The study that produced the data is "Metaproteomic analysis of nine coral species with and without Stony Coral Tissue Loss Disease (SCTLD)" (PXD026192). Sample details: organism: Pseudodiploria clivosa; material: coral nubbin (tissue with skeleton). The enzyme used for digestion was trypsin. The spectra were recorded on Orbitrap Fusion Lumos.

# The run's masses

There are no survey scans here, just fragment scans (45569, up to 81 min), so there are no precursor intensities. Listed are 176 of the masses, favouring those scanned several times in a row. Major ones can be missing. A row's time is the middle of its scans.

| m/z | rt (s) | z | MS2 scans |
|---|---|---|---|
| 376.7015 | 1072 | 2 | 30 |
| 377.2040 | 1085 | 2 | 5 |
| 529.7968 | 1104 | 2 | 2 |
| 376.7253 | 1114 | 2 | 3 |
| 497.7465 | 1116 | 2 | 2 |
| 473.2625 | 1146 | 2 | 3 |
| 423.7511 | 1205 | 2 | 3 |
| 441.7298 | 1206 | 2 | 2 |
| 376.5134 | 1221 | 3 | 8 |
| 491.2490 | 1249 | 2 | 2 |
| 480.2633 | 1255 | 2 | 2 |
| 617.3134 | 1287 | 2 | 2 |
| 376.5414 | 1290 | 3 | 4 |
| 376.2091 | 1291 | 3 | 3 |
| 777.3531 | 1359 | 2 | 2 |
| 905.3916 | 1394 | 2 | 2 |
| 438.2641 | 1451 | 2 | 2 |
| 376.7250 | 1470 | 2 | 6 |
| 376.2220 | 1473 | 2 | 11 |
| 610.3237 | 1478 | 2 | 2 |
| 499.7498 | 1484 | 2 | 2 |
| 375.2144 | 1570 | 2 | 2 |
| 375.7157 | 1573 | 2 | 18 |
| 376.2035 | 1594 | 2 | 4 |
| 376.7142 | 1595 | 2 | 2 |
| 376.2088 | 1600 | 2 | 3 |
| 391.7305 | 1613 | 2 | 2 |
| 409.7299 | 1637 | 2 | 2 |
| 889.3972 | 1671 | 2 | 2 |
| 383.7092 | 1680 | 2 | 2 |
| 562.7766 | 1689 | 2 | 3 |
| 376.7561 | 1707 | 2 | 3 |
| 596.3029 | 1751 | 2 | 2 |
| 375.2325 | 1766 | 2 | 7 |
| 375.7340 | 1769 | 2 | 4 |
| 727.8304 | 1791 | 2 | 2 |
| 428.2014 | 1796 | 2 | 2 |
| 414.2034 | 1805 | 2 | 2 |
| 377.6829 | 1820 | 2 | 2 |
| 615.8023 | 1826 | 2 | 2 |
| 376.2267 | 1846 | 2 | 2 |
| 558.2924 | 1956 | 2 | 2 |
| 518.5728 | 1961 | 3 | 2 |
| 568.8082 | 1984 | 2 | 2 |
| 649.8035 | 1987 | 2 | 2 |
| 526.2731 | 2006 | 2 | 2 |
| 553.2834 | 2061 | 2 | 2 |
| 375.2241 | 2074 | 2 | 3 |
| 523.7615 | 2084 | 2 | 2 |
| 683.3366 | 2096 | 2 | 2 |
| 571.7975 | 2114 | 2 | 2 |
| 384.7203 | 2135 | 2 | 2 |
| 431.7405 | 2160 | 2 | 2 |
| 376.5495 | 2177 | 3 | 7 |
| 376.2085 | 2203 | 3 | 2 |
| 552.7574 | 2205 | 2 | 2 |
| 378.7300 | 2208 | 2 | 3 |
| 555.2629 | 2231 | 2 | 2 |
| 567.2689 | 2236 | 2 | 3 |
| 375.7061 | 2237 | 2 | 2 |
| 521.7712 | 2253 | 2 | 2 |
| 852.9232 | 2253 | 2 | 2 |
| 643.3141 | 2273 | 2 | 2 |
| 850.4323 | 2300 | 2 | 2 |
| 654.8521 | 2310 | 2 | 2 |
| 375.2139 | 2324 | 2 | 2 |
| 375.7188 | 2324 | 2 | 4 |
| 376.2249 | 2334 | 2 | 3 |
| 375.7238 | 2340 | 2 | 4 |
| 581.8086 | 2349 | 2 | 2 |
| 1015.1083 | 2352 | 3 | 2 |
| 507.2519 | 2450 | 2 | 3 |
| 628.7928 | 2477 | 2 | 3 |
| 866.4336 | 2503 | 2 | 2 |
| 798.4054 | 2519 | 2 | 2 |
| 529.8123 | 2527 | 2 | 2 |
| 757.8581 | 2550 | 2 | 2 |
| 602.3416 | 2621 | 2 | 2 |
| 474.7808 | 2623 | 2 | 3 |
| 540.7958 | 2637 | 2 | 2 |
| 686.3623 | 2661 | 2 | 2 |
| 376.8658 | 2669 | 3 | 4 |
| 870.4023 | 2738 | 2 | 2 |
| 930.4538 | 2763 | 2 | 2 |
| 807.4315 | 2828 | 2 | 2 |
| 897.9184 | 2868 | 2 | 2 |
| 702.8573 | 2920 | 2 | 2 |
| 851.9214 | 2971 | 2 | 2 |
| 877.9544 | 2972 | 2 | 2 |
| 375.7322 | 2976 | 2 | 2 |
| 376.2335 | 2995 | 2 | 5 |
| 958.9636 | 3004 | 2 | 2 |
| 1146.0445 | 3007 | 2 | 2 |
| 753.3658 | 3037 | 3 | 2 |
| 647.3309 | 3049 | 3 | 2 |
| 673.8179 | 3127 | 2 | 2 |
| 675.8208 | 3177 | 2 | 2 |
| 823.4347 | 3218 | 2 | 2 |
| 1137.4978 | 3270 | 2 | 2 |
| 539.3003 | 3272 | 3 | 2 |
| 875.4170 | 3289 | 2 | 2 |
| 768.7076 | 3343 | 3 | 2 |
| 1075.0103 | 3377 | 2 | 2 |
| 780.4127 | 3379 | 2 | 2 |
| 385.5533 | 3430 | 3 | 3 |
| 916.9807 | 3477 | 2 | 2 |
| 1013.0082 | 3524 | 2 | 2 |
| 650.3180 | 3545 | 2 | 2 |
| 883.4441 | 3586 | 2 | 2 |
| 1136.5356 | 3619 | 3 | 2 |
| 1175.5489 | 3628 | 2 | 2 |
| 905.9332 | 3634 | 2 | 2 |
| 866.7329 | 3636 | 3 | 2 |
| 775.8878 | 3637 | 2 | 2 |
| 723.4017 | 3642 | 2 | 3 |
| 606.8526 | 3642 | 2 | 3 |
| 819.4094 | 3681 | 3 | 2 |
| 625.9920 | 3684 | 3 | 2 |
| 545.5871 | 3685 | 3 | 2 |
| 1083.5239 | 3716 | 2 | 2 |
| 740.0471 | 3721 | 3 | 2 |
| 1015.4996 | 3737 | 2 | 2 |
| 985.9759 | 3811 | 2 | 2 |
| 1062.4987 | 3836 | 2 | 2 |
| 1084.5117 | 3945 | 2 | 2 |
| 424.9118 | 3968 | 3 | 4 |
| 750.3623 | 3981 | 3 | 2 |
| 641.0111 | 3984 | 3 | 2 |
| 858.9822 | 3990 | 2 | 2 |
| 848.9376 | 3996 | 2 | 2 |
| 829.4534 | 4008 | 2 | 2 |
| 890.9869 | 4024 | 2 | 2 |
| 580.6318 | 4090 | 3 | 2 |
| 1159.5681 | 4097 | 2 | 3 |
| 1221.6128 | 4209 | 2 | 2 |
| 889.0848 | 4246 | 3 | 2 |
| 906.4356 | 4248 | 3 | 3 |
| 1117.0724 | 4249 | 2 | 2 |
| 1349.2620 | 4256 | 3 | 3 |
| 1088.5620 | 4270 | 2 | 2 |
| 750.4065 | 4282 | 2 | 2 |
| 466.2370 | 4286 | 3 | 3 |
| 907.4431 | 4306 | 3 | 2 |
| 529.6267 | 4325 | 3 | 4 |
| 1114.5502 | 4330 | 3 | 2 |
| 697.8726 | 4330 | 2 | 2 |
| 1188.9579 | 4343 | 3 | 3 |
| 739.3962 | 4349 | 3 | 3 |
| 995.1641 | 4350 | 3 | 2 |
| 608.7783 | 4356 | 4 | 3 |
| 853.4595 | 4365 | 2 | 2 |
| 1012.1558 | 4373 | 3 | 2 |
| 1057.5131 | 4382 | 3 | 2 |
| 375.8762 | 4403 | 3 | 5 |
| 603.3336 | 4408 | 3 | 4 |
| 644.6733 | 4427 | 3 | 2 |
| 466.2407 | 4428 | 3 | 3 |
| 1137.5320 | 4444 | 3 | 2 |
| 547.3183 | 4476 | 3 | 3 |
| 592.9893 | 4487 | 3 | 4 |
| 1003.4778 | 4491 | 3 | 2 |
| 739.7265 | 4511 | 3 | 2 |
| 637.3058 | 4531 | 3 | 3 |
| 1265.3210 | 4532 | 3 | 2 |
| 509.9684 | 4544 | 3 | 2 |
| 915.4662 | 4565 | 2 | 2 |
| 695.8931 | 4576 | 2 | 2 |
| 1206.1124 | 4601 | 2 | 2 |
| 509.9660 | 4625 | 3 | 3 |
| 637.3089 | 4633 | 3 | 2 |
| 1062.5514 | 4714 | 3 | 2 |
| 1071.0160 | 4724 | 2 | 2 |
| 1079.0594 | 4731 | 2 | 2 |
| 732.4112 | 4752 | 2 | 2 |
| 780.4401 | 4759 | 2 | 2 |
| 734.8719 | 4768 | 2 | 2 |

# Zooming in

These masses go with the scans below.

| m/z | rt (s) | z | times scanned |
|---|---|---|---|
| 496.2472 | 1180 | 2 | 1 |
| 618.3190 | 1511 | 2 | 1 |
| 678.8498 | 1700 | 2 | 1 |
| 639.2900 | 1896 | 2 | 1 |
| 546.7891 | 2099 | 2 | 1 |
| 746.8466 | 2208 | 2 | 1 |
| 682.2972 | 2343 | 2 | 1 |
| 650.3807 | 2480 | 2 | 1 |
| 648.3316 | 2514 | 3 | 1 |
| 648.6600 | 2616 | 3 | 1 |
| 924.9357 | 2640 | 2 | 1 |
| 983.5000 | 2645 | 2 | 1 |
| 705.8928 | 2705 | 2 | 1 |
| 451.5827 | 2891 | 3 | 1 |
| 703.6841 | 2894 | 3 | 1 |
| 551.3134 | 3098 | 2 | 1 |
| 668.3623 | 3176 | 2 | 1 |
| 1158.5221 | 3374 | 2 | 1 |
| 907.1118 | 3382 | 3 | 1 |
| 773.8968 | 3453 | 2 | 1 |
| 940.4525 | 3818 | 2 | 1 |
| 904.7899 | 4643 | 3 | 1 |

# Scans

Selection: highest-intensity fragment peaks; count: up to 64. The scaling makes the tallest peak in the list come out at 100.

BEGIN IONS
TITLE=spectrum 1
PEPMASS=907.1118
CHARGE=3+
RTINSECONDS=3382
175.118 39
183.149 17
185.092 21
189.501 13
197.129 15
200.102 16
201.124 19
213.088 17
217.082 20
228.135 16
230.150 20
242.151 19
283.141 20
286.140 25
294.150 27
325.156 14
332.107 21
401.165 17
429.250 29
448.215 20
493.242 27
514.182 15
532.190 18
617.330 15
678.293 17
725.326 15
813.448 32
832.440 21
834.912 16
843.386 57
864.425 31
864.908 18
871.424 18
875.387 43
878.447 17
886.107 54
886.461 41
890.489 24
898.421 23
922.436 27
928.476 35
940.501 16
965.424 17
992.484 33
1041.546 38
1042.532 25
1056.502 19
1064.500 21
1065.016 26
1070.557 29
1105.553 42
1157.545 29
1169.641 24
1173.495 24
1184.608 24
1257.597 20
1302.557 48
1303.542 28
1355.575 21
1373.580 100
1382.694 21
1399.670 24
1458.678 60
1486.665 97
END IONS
Best match: TDDEAVQREEEAIKLDGLN(deam)VAQM(ox)K, 85%; something else, 15%
Explained peaks: 217.082 b2; 230.150 y2-CH4SO; 286.140 internal LDG; 294.150 y2; 332.107 b3; 401.165 internal DGLN(deam); 493.242 y4; 514.182 b5-H2O; 532.190 b5; 617.330 y11(2+); 678.293 b12-H2O(2+); 813.448 y8-CH4SO; 864.425 b15(2+); 928.476 y9-CH4SO; 992.484 y9; 1064.500 b19(2+); 1105.553 y10; 1173.495 b10; 1302.557 b11; 1355.575 b12-H2O; 1373.580 b12; 1458.678 a13; 1486.665 b13

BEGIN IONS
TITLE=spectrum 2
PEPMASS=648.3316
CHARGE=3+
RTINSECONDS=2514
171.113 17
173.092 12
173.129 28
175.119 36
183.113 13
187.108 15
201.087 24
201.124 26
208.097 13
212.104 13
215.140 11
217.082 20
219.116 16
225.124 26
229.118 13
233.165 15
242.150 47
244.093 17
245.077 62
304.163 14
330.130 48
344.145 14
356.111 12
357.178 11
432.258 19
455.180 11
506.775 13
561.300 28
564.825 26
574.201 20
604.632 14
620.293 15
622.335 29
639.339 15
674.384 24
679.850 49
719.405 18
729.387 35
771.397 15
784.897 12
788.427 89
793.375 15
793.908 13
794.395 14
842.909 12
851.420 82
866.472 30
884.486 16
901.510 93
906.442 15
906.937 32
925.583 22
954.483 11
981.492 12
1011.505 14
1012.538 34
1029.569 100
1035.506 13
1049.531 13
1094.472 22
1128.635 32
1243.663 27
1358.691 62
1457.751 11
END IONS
Best match: LQDEVDDVQLNLEKER, 99%
Explained peaks: 175.119 y1; 201.124 internal EV-CO; 217.082 internal DE-CO; 225.124 b2-NH3; 229.118 internal EV; 242.150 b2; 244.093 internal QD; 245.077 internal DE; 304.163 y2; 330.130 internal VDD; 344.145 internal DEV; 357.178 b3; 432.258 y3; 506.775 y8-NH3(2+); 561.300 y4; 564.825 y9(2+); 622.335 y10(2+); 674.384 y5; 679.850 y11(2+); 729.387 y12(2+); 771.397 y6-NH3; 784.897 y13-H2O(2+); 788.427 y6; 793.908 y13(2+); 842.909 y14-NH3(2+); 851.420 y14(2+); 884.486 y7-NH3; 901.510 y7; 906.442 y15-H2O(2+); 906.937 y15-NH3(2+); 1012.538 y8-NH3; 1029.569 y8; 1128.635 y9; 1243.663 y10; 1358.691 y11; 1457.751 y12

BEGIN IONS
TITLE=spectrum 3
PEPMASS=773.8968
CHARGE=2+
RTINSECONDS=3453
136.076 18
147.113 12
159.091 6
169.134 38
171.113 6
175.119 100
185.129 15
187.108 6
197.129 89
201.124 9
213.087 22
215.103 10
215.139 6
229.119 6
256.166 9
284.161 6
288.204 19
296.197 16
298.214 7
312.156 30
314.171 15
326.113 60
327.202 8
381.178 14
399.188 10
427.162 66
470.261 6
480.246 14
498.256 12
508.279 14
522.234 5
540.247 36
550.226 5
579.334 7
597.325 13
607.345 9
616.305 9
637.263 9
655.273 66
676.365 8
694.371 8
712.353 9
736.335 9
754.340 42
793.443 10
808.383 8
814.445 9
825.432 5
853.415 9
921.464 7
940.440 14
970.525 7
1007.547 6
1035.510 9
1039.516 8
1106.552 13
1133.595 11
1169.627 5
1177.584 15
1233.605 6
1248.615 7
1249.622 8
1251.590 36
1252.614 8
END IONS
Best match: VPVPDVSVVDLTC(triox)R, 90%
Explained peaks: 169.134 a2; 175.119 y1; 187.108 internal VS; 197.129 b2; 201.124 internal DL-CO; 213.087 internal PD; 215.103 internal DV; 215.139 internal LT; 229.119 internal DL; 296.197 b3; 312.156 internal VPD; 314.171 internal VVD; 326.113 y2; 399.188 internal PDVS; 427.162 y3; 498.256 internal PDVSV; 508.279 b5; 522.234 y4-H2O; 540.247 y4; 597.325 internal PDVSVV; 607.345 b6; 637.263 y5-H2O; 655.273 y5; 676.365 b7-H2O; 694.371 b7; 736.335 y6-H2O; 754.340 y6; 793.443 b8; 853.415 y7; 940.440 y8; 1007.547 b10; 1039.516 y9; 1251.590 y11

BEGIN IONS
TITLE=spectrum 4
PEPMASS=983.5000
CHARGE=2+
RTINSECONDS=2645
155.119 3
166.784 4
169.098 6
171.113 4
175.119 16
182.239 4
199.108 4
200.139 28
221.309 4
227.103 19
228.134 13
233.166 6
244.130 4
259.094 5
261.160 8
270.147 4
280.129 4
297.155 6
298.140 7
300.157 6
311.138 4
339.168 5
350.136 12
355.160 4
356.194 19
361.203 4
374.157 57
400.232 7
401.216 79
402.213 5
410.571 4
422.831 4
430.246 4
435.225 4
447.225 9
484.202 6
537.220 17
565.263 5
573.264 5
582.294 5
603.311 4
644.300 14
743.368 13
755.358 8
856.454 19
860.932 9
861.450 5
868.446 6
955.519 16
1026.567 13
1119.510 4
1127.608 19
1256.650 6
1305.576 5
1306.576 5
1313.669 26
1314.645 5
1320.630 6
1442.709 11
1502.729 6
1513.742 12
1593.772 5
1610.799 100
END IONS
Best match: NLQPAEGETAVLVAGDPER, 99%
Explained peaks: 169.098 internal PA; 171.113 internal AV; 175.119 y1; 199.108 internal PE-CO; 200.139 a2; 227.103 internal PE; 228.134 b2; 280.129 internal PAE-H2O; 297.155 internal QPA; 298.140 internal PAE; 339.168 b3-NH3; 355.160 internal PAEG; 356.194 b3; 401.216 y3; 484.202 internal PAEGE; 573.264 y5; 644.300 y6; 743.368 y7; 856.454 y8; 860.932 y17-H2O(2+); 955.519 y9; 1026.567 y10; 1127.608 y11; 1256.650 y12; 1313.669 y13; 1442.709 y14; 1513.742 y15; 1593.772 y16-NH3; 1610.799 y16

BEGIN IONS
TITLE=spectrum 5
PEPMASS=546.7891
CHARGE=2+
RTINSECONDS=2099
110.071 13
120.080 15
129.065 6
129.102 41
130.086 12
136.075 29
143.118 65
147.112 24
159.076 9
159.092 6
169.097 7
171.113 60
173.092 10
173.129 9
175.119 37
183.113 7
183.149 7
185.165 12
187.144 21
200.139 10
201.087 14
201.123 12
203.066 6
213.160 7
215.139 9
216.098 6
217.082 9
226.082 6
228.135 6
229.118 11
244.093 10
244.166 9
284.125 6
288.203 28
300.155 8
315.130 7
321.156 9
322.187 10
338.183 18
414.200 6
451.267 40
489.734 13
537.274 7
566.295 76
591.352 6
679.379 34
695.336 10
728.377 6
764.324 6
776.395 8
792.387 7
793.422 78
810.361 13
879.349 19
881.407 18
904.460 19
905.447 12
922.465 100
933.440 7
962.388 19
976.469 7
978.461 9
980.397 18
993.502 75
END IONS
Best match: VAENIDIYR, 99%
Explained peaks: 136.075 Imm-Y; 143.118 a2; 171.113 b2; 173.092 internal AE-CO; 175.119 y1; 200.139 internal NI-CO; 201.087 internal AE; 201.123 internal ID-CO; 216.098 internal EN-CO; 226.082 internal EN-H2O; 228.135 internal NI; 229.118 internal ID; 244.093 internal EN; 300.155 b3; 315.130 internal AEN; 321.156 y2-NH3; 338.183 y2; 414.200 b4; 451.267 y3; 566.295 y4; 679.379 y5; 776.395 y6-NH3; 793.422 y6; 904.460 y7-H2O; 922.465 y7; 976.469 y8-NH3; 993.502 y8

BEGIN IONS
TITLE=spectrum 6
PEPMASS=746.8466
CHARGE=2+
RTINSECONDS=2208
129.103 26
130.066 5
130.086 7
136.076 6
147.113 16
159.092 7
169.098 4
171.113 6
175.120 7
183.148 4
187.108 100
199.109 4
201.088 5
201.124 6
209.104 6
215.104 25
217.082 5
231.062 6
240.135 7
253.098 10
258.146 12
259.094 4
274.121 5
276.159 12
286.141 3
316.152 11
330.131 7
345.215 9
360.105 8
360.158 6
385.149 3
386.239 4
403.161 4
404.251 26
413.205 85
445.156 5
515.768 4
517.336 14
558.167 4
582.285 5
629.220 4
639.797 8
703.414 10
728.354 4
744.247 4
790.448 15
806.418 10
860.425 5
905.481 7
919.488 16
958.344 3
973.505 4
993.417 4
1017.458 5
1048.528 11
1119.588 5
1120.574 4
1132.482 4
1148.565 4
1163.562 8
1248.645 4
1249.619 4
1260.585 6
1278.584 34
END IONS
Best match: no reliable match

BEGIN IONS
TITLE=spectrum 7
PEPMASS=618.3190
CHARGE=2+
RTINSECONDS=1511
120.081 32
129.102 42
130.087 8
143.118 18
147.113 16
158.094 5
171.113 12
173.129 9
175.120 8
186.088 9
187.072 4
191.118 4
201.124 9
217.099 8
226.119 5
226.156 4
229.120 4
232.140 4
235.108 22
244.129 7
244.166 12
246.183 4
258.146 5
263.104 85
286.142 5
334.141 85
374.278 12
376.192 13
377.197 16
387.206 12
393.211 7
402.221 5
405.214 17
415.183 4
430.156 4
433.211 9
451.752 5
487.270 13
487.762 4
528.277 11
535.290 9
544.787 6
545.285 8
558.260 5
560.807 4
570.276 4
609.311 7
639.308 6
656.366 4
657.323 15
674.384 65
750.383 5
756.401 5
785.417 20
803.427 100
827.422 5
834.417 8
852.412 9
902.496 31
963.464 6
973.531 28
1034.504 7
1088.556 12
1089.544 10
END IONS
Best match: FDAVEGGADKVK, 99%
Explained peaks: 120.081 Imm-F; 129.102 y1-H2O; 130.087 y1-NH3; 143.118 internal AV-CO; 147.113 y1; 171.113 internal AV; 186.088 internal GGA; 187.072 internal DA; 201.124 internal VE-CO; 229.120 internal VE; 235.108 a2; 244.129 internal DK; 246.183 y2; 263.104 b2; 286.142 internal DAV; 334.141 b3; 374.278 y3; 393.211 y8-H2O(2+); 402.221 y8(2+); 405.214 a4; 415.183 internal DAVE; 433.211 b4; 451.752 y9(2+); 487.270 y10(2+); 544.787 y11(2+); 545.285 y11(2+) isotope; 609.311 prec-H2O(2+); 674.384 y7; 785.417 y8-H2O; 803.427 y8; 902.496 y9; 973.531 y10; 1088.556 y11

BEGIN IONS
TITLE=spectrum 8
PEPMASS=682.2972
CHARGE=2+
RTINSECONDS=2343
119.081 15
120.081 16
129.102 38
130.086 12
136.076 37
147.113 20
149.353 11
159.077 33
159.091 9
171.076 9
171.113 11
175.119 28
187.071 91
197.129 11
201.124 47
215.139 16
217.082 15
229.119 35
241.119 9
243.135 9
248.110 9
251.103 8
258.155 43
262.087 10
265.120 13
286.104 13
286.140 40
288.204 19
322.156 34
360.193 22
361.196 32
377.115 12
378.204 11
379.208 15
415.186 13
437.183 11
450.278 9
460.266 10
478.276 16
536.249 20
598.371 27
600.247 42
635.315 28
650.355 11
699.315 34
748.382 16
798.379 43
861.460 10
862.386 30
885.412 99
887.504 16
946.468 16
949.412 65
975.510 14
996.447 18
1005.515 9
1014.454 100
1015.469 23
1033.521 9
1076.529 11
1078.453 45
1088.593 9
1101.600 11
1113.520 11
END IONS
Best match: N(deam)AVESYVYDM(ox)R, 98%
Explained peaks: 136.076 Imm-Y; 159.077 a2; 175.119 y1; 187.071 b2; 258.155 y2-CH4SO; 286.140 b3; 322.156 y2; 415.186 b4; 437.183 y3; 536.249 y4-CH4SO; 600.247 y4; 635.315 y5-CH4SO; 699.315 y5; 798.379 y6-CH4SO; 862.386 y6; 885.412 y7-CH4SO; 949.412 y7; 1014.454 y8-CH4SO; 1078.453 y8; 1113.520 y9-CH4SO

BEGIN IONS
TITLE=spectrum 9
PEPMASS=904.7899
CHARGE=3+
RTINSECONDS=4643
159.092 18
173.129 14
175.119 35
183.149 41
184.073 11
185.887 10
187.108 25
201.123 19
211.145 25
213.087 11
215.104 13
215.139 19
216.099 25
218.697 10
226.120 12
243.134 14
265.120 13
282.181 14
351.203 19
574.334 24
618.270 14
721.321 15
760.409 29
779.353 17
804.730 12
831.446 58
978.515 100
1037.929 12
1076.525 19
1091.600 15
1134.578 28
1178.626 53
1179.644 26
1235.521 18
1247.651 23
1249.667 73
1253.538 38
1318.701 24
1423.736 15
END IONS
Best match: EYQKGNETSTNPIASIFAWTQGLR as its M+1 isotope, 40%; EYQKGN(deam)ETSTNPIASIFAWTQGLR, 35%; EYQKGNETSTN(deam)PIASIFAWTQGLR, 10%; EYQ(deam)KGNETSTNPIASIFAWTQGLR, 5%
Explained peaks for the leading candidate: 159.092 Imm-W; 173.129 internal SI-CO; 175.119 y1; 183.149 internal PI-CO; 201.123 internal SI; 211.145 internal PI; 216.099 internal TN; 265.120 a2; 282.181 internal PIA; 574.334 y5; 760.409 y6; 831.446 y7; 978.515 y8; 1091.600 y9; 1178.626 y10; 1235.521 b11-NH3; 1249.667 y11

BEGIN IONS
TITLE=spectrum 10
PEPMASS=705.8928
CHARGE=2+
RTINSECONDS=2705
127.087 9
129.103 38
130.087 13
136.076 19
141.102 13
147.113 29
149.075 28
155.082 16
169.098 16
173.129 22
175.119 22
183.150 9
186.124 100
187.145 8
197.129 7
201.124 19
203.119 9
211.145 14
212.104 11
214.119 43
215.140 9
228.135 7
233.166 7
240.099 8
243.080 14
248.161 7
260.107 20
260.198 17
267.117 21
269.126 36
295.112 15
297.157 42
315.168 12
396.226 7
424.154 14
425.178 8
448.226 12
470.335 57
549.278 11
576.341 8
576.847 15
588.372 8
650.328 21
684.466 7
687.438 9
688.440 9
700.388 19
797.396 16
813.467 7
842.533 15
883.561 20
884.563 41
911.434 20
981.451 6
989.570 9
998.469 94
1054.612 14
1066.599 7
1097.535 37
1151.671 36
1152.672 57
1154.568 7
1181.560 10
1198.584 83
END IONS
Best match: MQPGNPVVQLSLK, 90%
Explained peaks: 129.103 y1-H2O; 130.087 y1-NH3; 147.113 y1; 243.080 b2-NH3; 260.107 b2; 260.198 y2; 576.341 y11(2+); 588.372 y5; 687.438 y6; 883.561 y8; 1054.612 y10; 1151.671 y11

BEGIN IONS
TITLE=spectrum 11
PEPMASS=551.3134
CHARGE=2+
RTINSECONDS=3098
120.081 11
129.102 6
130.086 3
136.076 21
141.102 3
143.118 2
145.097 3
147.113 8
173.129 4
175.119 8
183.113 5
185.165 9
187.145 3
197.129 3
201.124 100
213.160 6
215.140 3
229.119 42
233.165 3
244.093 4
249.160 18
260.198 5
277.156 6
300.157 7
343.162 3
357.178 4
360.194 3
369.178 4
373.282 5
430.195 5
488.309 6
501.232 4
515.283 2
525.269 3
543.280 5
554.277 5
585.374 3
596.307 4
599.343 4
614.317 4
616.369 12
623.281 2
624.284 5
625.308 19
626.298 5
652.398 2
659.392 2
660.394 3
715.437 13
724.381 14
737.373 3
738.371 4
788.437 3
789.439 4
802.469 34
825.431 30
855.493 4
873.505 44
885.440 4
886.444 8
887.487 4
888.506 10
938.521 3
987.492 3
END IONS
Best match: DLASVQN(deam)LIK, 99%
Explained peaks: 129.102 y1-H2O; 130.086 y1-NH3; 147.113 y1; 201.124 a2; 229.119 b2; 244.093 internal QN(deam); 260.198 y2; 300.157 b3; 343.162 internal VQN(deam); 357.178 internal QN(deam)L; 369.178 b4-H2O; 373.282 y3; 430.195 internal SVQN(deam); 488.309 y4; 596.307 b6-H2O; 599.343 y5-NH3; 614.317 b6; 616.369 y5; 715.437 y6; 802.469 y7; 855.493 y8-H2O; 873.505 y8

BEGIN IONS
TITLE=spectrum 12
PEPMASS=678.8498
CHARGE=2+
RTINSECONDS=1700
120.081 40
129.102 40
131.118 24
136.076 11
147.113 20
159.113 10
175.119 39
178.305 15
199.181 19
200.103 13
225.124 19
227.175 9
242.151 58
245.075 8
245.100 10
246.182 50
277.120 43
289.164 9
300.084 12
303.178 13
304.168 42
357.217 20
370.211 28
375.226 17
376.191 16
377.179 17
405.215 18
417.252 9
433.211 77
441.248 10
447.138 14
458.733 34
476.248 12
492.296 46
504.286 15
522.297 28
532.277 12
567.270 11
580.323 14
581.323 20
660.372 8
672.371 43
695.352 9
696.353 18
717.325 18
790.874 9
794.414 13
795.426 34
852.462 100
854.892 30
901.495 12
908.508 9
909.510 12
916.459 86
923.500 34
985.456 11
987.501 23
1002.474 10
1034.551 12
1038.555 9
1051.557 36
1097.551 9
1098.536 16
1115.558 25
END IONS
Best match: LQQAPM(ox)PVVSN(deam)R, 90%
Explained peaks: 175.119 y1; 225.124 b2-NH3; 242.151 b2; 370.211 b3; 377.179 y3; 441.248 b4; 458.733 y8(2+); 476.248 y4; 672.371 y6; 852.462 y8-CH4SO; 916.459 y8; 923.500 y9-CH4SO; 987.501 y9; 1051.557 y10-CH4SO; 1097.551 y10-H2O; 1098.536 y10-NH3; 1115.558 y10

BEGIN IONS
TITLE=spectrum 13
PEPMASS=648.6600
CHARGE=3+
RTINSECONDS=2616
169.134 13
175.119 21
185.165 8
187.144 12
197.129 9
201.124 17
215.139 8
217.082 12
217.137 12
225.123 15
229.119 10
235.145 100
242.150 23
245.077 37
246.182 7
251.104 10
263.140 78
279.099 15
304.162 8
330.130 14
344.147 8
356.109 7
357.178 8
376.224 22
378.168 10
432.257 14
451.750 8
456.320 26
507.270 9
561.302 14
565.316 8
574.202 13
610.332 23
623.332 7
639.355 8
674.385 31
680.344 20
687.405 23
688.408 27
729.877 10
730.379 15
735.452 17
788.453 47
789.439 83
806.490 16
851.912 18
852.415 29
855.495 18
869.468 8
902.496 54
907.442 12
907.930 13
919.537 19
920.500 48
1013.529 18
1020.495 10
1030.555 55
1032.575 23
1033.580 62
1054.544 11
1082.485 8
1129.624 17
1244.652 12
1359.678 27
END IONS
Against scan 2, this peptide measures about 0.99 Da heavier. Shared peaks include that scan's b2, b3, y1, y2, y3, y4 and y5. Moved by the same mass, divided by the ion's charge: scan 2's y7 to 902.496, y8 to 1030.555, y9 to 1129.624, y9(2+) to 565.316, y10 to 1244.652.
Best match: LQDEVDDVQLN(deam)LEKER, 98%
Explained peaks: 175.119 y1; 225.123 b2-NH3; 242.150 b2; 304.162 y2; 330.130 internal VDD; 344.147 internal DEV; 357.178 b3; 432.257 y3; 451.750 y7(2+); 507.270 y8-NH3(2+); 561.302 y4; 565.316 y9(2+); 674.385 y5; 680.344 y11(2+); 729.877 y12(2+); 730.379 y12(2+) isotope; 851.912 y14(2+); 852.415 y14(2+) isotope; 902.496 y7; 1013.529 y8-NH3; 1030.555 y8; 1129.624 y9; 1244.652 y10; 1359.678 y11

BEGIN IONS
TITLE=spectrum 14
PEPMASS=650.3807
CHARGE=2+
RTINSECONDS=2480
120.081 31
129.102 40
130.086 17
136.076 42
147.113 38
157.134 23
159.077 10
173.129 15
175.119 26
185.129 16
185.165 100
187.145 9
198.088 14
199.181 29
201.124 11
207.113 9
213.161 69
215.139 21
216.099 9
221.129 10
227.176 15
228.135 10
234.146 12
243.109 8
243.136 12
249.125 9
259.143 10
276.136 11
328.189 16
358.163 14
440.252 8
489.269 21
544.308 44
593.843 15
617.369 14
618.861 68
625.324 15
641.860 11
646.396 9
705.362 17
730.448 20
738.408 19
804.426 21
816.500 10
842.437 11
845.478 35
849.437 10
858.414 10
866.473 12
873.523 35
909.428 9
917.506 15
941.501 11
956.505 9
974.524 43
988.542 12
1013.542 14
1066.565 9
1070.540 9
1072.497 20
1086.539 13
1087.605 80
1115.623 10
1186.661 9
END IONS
Best match: LVLEDLKDQVK, 99%
Explained peaks: 129.102 y1-H2O; 130.086 y1-NH3; 147.113 y1; 185.165 a2; 213.161 b2; 358.163 internal LED; 489.269 y4; 544.308 y9(2+); 593.843 y10(2+); 617.369 y5; 641.860 prec-NH3(2+); 730.448 y6; 845.478 y7; 956.505 y8-H2O; 974.524 y8; 1087.605 y9; 1186.661 y10

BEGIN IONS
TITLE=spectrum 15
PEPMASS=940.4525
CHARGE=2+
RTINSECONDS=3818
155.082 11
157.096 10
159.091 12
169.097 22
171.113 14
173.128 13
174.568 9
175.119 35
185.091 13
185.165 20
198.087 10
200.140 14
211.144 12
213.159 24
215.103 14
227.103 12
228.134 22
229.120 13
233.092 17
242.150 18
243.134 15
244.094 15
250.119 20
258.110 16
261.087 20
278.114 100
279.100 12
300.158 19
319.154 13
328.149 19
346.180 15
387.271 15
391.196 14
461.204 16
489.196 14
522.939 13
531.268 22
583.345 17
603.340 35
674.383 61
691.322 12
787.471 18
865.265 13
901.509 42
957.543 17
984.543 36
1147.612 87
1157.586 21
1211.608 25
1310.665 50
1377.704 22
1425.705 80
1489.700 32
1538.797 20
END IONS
Best match: YNIDYYM(ox)NLATE(me)LAR, 85%; something else, 15%
Explained peaks: 175.119 y1; 250.119 a2; 261.087 b2-NH3; 278.114 b2; 391.196 b3; 489.196 b4-NH3; 603.340 y5; 674.383 y6; 787.471 y7; 901.509 y8; 984.543 y9-CH4SO; 1147.612 y10-CH4SO; 1211.608 y10; 1425.705 y12-CH4SO; 1489.700 y12

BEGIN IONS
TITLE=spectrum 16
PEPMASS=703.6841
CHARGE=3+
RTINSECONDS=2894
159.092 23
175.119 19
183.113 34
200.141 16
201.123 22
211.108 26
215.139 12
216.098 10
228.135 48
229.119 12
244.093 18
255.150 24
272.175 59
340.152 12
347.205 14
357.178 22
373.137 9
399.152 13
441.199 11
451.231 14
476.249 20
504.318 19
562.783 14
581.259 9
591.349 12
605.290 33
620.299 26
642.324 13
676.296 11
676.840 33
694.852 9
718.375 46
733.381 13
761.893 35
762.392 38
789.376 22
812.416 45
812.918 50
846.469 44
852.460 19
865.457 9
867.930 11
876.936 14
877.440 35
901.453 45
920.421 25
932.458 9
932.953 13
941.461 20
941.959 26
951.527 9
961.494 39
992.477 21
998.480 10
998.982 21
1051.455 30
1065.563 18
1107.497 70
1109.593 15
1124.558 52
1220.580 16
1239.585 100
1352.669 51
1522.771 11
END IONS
Best match: no peptide assigned

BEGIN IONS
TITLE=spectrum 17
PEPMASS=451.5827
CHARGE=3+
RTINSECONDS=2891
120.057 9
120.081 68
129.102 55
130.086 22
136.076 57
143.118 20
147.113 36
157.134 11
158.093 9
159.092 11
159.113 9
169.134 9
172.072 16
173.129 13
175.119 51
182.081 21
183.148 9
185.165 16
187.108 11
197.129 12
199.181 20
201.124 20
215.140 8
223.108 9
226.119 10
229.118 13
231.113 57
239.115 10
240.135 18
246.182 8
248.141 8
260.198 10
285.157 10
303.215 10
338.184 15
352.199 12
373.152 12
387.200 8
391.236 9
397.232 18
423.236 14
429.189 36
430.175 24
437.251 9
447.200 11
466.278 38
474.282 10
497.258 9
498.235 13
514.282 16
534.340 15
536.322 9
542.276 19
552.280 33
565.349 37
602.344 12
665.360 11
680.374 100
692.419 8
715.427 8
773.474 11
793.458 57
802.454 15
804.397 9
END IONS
Best match: QFNGIIDVYRK, 99%
Explained peaks: 120.081 Imm-F; 129.102 y1-H2O; 130.086 y1-NH3; 136.076 Imm-Y; 147.113 y1; 172.072 internal NG; 201.124 internal ID-CO; 229.118 internal ID; 248.141 a2; 285.157 internal NGI; 303.215 y2; 373.152 b3-NH3; 397.232 y6(2+); 429.189 b4-H2O; 430.175 b4-NH3; 447.200 b4; 466.278 y3; 542.276 b5-H2O; 565.349 y4; 680.374 y5; 793.458 y6

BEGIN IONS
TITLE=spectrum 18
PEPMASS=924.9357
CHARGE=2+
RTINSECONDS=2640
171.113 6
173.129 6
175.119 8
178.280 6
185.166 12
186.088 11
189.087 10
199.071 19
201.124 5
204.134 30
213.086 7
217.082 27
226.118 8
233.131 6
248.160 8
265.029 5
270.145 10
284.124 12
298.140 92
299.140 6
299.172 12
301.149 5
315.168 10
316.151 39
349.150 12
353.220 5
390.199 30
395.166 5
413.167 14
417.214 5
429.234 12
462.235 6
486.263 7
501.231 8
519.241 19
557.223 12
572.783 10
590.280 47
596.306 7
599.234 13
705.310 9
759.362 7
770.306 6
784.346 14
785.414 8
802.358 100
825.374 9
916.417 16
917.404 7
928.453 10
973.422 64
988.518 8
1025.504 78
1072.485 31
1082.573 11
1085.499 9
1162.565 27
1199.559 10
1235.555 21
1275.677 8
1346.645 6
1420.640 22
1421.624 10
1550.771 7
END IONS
Best match: none found

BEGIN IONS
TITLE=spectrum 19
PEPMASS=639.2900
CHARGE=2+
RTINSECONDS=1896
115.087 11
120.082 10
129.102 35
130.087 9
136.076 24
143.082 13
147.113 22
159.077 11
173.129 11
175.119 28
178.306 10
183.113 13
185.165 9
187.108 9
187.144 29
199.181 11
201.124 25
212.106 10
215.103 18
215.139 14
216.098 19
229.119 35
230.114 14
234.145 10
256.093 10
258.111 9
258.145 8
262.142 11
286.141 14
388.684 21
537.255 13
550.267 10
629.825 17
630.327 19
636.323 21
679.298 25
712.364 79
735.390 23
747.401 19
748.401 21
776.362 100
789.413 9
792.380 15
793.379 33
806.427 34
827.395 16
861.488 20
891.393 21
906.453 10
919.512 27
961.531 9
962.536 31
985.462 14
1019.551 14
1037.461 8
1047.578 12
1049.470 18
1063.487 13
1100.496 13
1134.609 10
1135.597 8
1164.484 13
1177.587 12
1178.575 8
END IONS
Best match: LN(deam)GTDPEDM(ox)IR, 99%
Explained peaks: 175.119 y1; 201.124 a2; 229.119 b2; 258.145 a3; 286.141 b3; 388.684 y6(2+); 550.267 y4; 712.364 y6-CH4SO; 776.362 y6; 827.395 y7-CH4SO; 891.393 y7; 985.462 y9-CH4SO; 1049.470 y9; 1100.496 y10-CH4SO; 1164.484 y10

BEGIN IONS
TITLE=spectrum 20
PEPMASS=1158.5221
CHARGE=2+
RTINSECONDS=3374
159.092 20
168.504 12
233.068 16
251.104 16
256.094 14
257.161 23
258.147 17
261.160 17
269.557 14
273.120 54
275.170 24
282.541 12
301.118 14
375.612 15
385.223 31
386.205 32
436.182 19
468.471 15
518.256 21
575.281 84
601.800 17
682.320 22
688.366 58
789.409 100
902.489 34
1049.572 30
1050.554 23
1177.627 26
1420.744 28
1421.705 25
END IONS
Best match: SGQYSEDEGWQFITLGDQQK, 99%
Explained peaks: 159.092 Imm-W; 251.104 internal YS; 256.094 b3-NH3; 257.161 y2-H2O; 258.147 y2-NH3; 261.160 internal FI; 273.120 b3; 275.170 y2; 301.118 internal GDQ; 385.223 y3-H2O; 386.205 y3-NH3; 436.182 b4; 518.256 y4; 575.281 y5; 688.366 y6; 789.409 y7; 902.489 y8; 1049.572 y9; 1177.627 y10; 1420.744 y12

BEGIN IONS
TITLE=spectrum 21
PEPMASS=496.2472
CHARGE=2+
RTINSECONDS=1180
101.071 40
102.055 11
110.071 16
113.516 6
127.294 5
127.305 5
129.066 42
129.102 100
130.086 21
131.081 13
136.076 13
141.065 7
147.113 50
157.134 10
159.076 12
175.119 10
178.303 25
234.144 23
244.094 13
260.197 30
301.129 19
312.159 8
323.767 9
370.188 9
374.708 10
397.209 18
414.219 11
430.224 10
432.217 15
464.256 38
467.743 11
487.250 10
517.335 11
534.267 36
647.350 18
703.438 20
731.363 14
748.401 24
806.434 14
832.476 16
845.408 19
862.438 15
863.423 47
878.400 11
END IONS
Best match: GADTLHYSK, 99%
Explained peaks: 101.071 a2; 110.071 Imm-H; 129.066 b2; 129.102 y1-H2O; 130.086 y1-NH3; 136.076 Imm-Y; 147.113 y1; 234.144 y2; 244.094 b3; 301.129 internal HY; 374.708 y6(2+); 397.209 y3; 432.217 y7(2+); 534.267 y4; 647.350 y5; 731.363 y6-NH3; 748.401 y6; 845.408 y7-H2O; 863.423 y7

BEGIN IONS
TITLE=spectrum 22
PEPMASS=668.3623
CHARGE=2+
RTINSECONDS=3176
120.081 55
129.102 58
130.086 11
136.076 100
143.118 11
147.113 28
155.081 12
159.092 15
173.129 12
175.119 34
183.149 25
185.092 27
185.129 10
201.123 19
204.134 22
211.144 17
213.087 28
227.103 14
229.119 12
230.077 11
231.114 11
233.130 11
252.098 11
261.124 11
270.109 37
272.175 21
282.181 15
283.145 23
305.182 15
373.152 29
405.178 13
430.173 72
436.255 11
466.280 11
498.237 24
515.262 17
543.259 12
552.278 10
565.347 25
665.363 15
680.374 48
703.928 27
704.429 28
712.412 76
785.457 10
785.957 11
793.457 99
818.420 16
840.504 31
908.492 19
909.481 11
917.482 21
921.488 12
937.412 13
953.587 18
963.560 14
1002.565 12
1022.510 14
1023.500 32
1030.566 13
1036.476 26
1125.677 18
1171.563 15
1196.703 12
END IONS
Relative to scan 17, the neutral mass is about 17.02 Da lighter. The peaks in common include scan 17's y1, y3, y4, y5 and y6. Moved by the same mass: scan 17's b4 to 430.173.
Best match: (pyro)-QFNGIIDVYRK, 90%
Explained peaks: 120.081 Imm-F; 129.102 y1-H2O; 130.086 y1-NH3; 136.076 Imm-Y; 147.113 y1; 231.114 a2; 373.152 b3; 430.173 b4; 466.280 y3; 515.262 a5; 543.259 b5; 565.347 y4; 680.374 y5; 793.457 y6; 963.560 y8

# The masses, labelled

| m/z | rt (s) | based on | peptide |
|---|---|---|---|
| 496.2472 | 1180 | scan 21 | GADTLHYSK |
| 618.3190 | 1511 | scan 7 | FDAVEGGADKVK |
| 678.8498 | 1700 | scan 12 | LQQAPM(ox)PVVSN(deam)R |
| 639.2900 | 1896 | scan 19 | LN(deam)GTDPEDM(ox)IR |
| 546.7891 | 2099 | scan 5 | VAENIDIYR |
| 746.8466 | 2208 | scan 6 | unassigned |
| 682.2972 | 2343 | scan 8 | N(deam)AVESYVYDM(ox)R |
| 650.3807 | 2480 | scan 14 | LVLEDLKDQVK |
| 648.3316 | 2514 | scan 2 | LQDEVDDVQLNLEKER |
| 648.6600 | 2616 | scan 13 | LQDEVDDVQLN(deam)LEKER |
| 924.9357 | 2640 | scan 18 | unassigned |
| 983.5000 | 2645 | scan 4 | NLQPAEGETAVLVAGDPER |
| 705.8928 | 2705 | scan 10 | MQPGNPVVQLSLK |
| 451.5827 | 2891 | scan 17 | QFNGIIDVYRK |
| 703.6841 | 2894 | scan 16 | unassigned |
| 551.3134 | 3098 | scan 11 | DLASVQN(deam)LIK |
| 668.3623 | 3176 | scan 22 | (pyro)-QFNGIIDVYRK |
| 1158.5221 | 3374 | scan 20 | SGQYSEDEGWQFITLGDQQK |
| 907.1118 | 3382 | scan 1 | TDDEAVQREEEAIKLDGLN(deam)VAQM(ox)K |
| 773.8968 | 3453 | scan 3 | VPVPDVSVVDLTC(triox)R |
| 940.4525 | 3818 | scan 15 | YNIDYYM(ox)NLATE(me)LAR |
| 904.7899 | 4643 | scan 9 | EYQKGNETSTNPIASIFAWTQGLR as its M+1 isotope (uncertain) |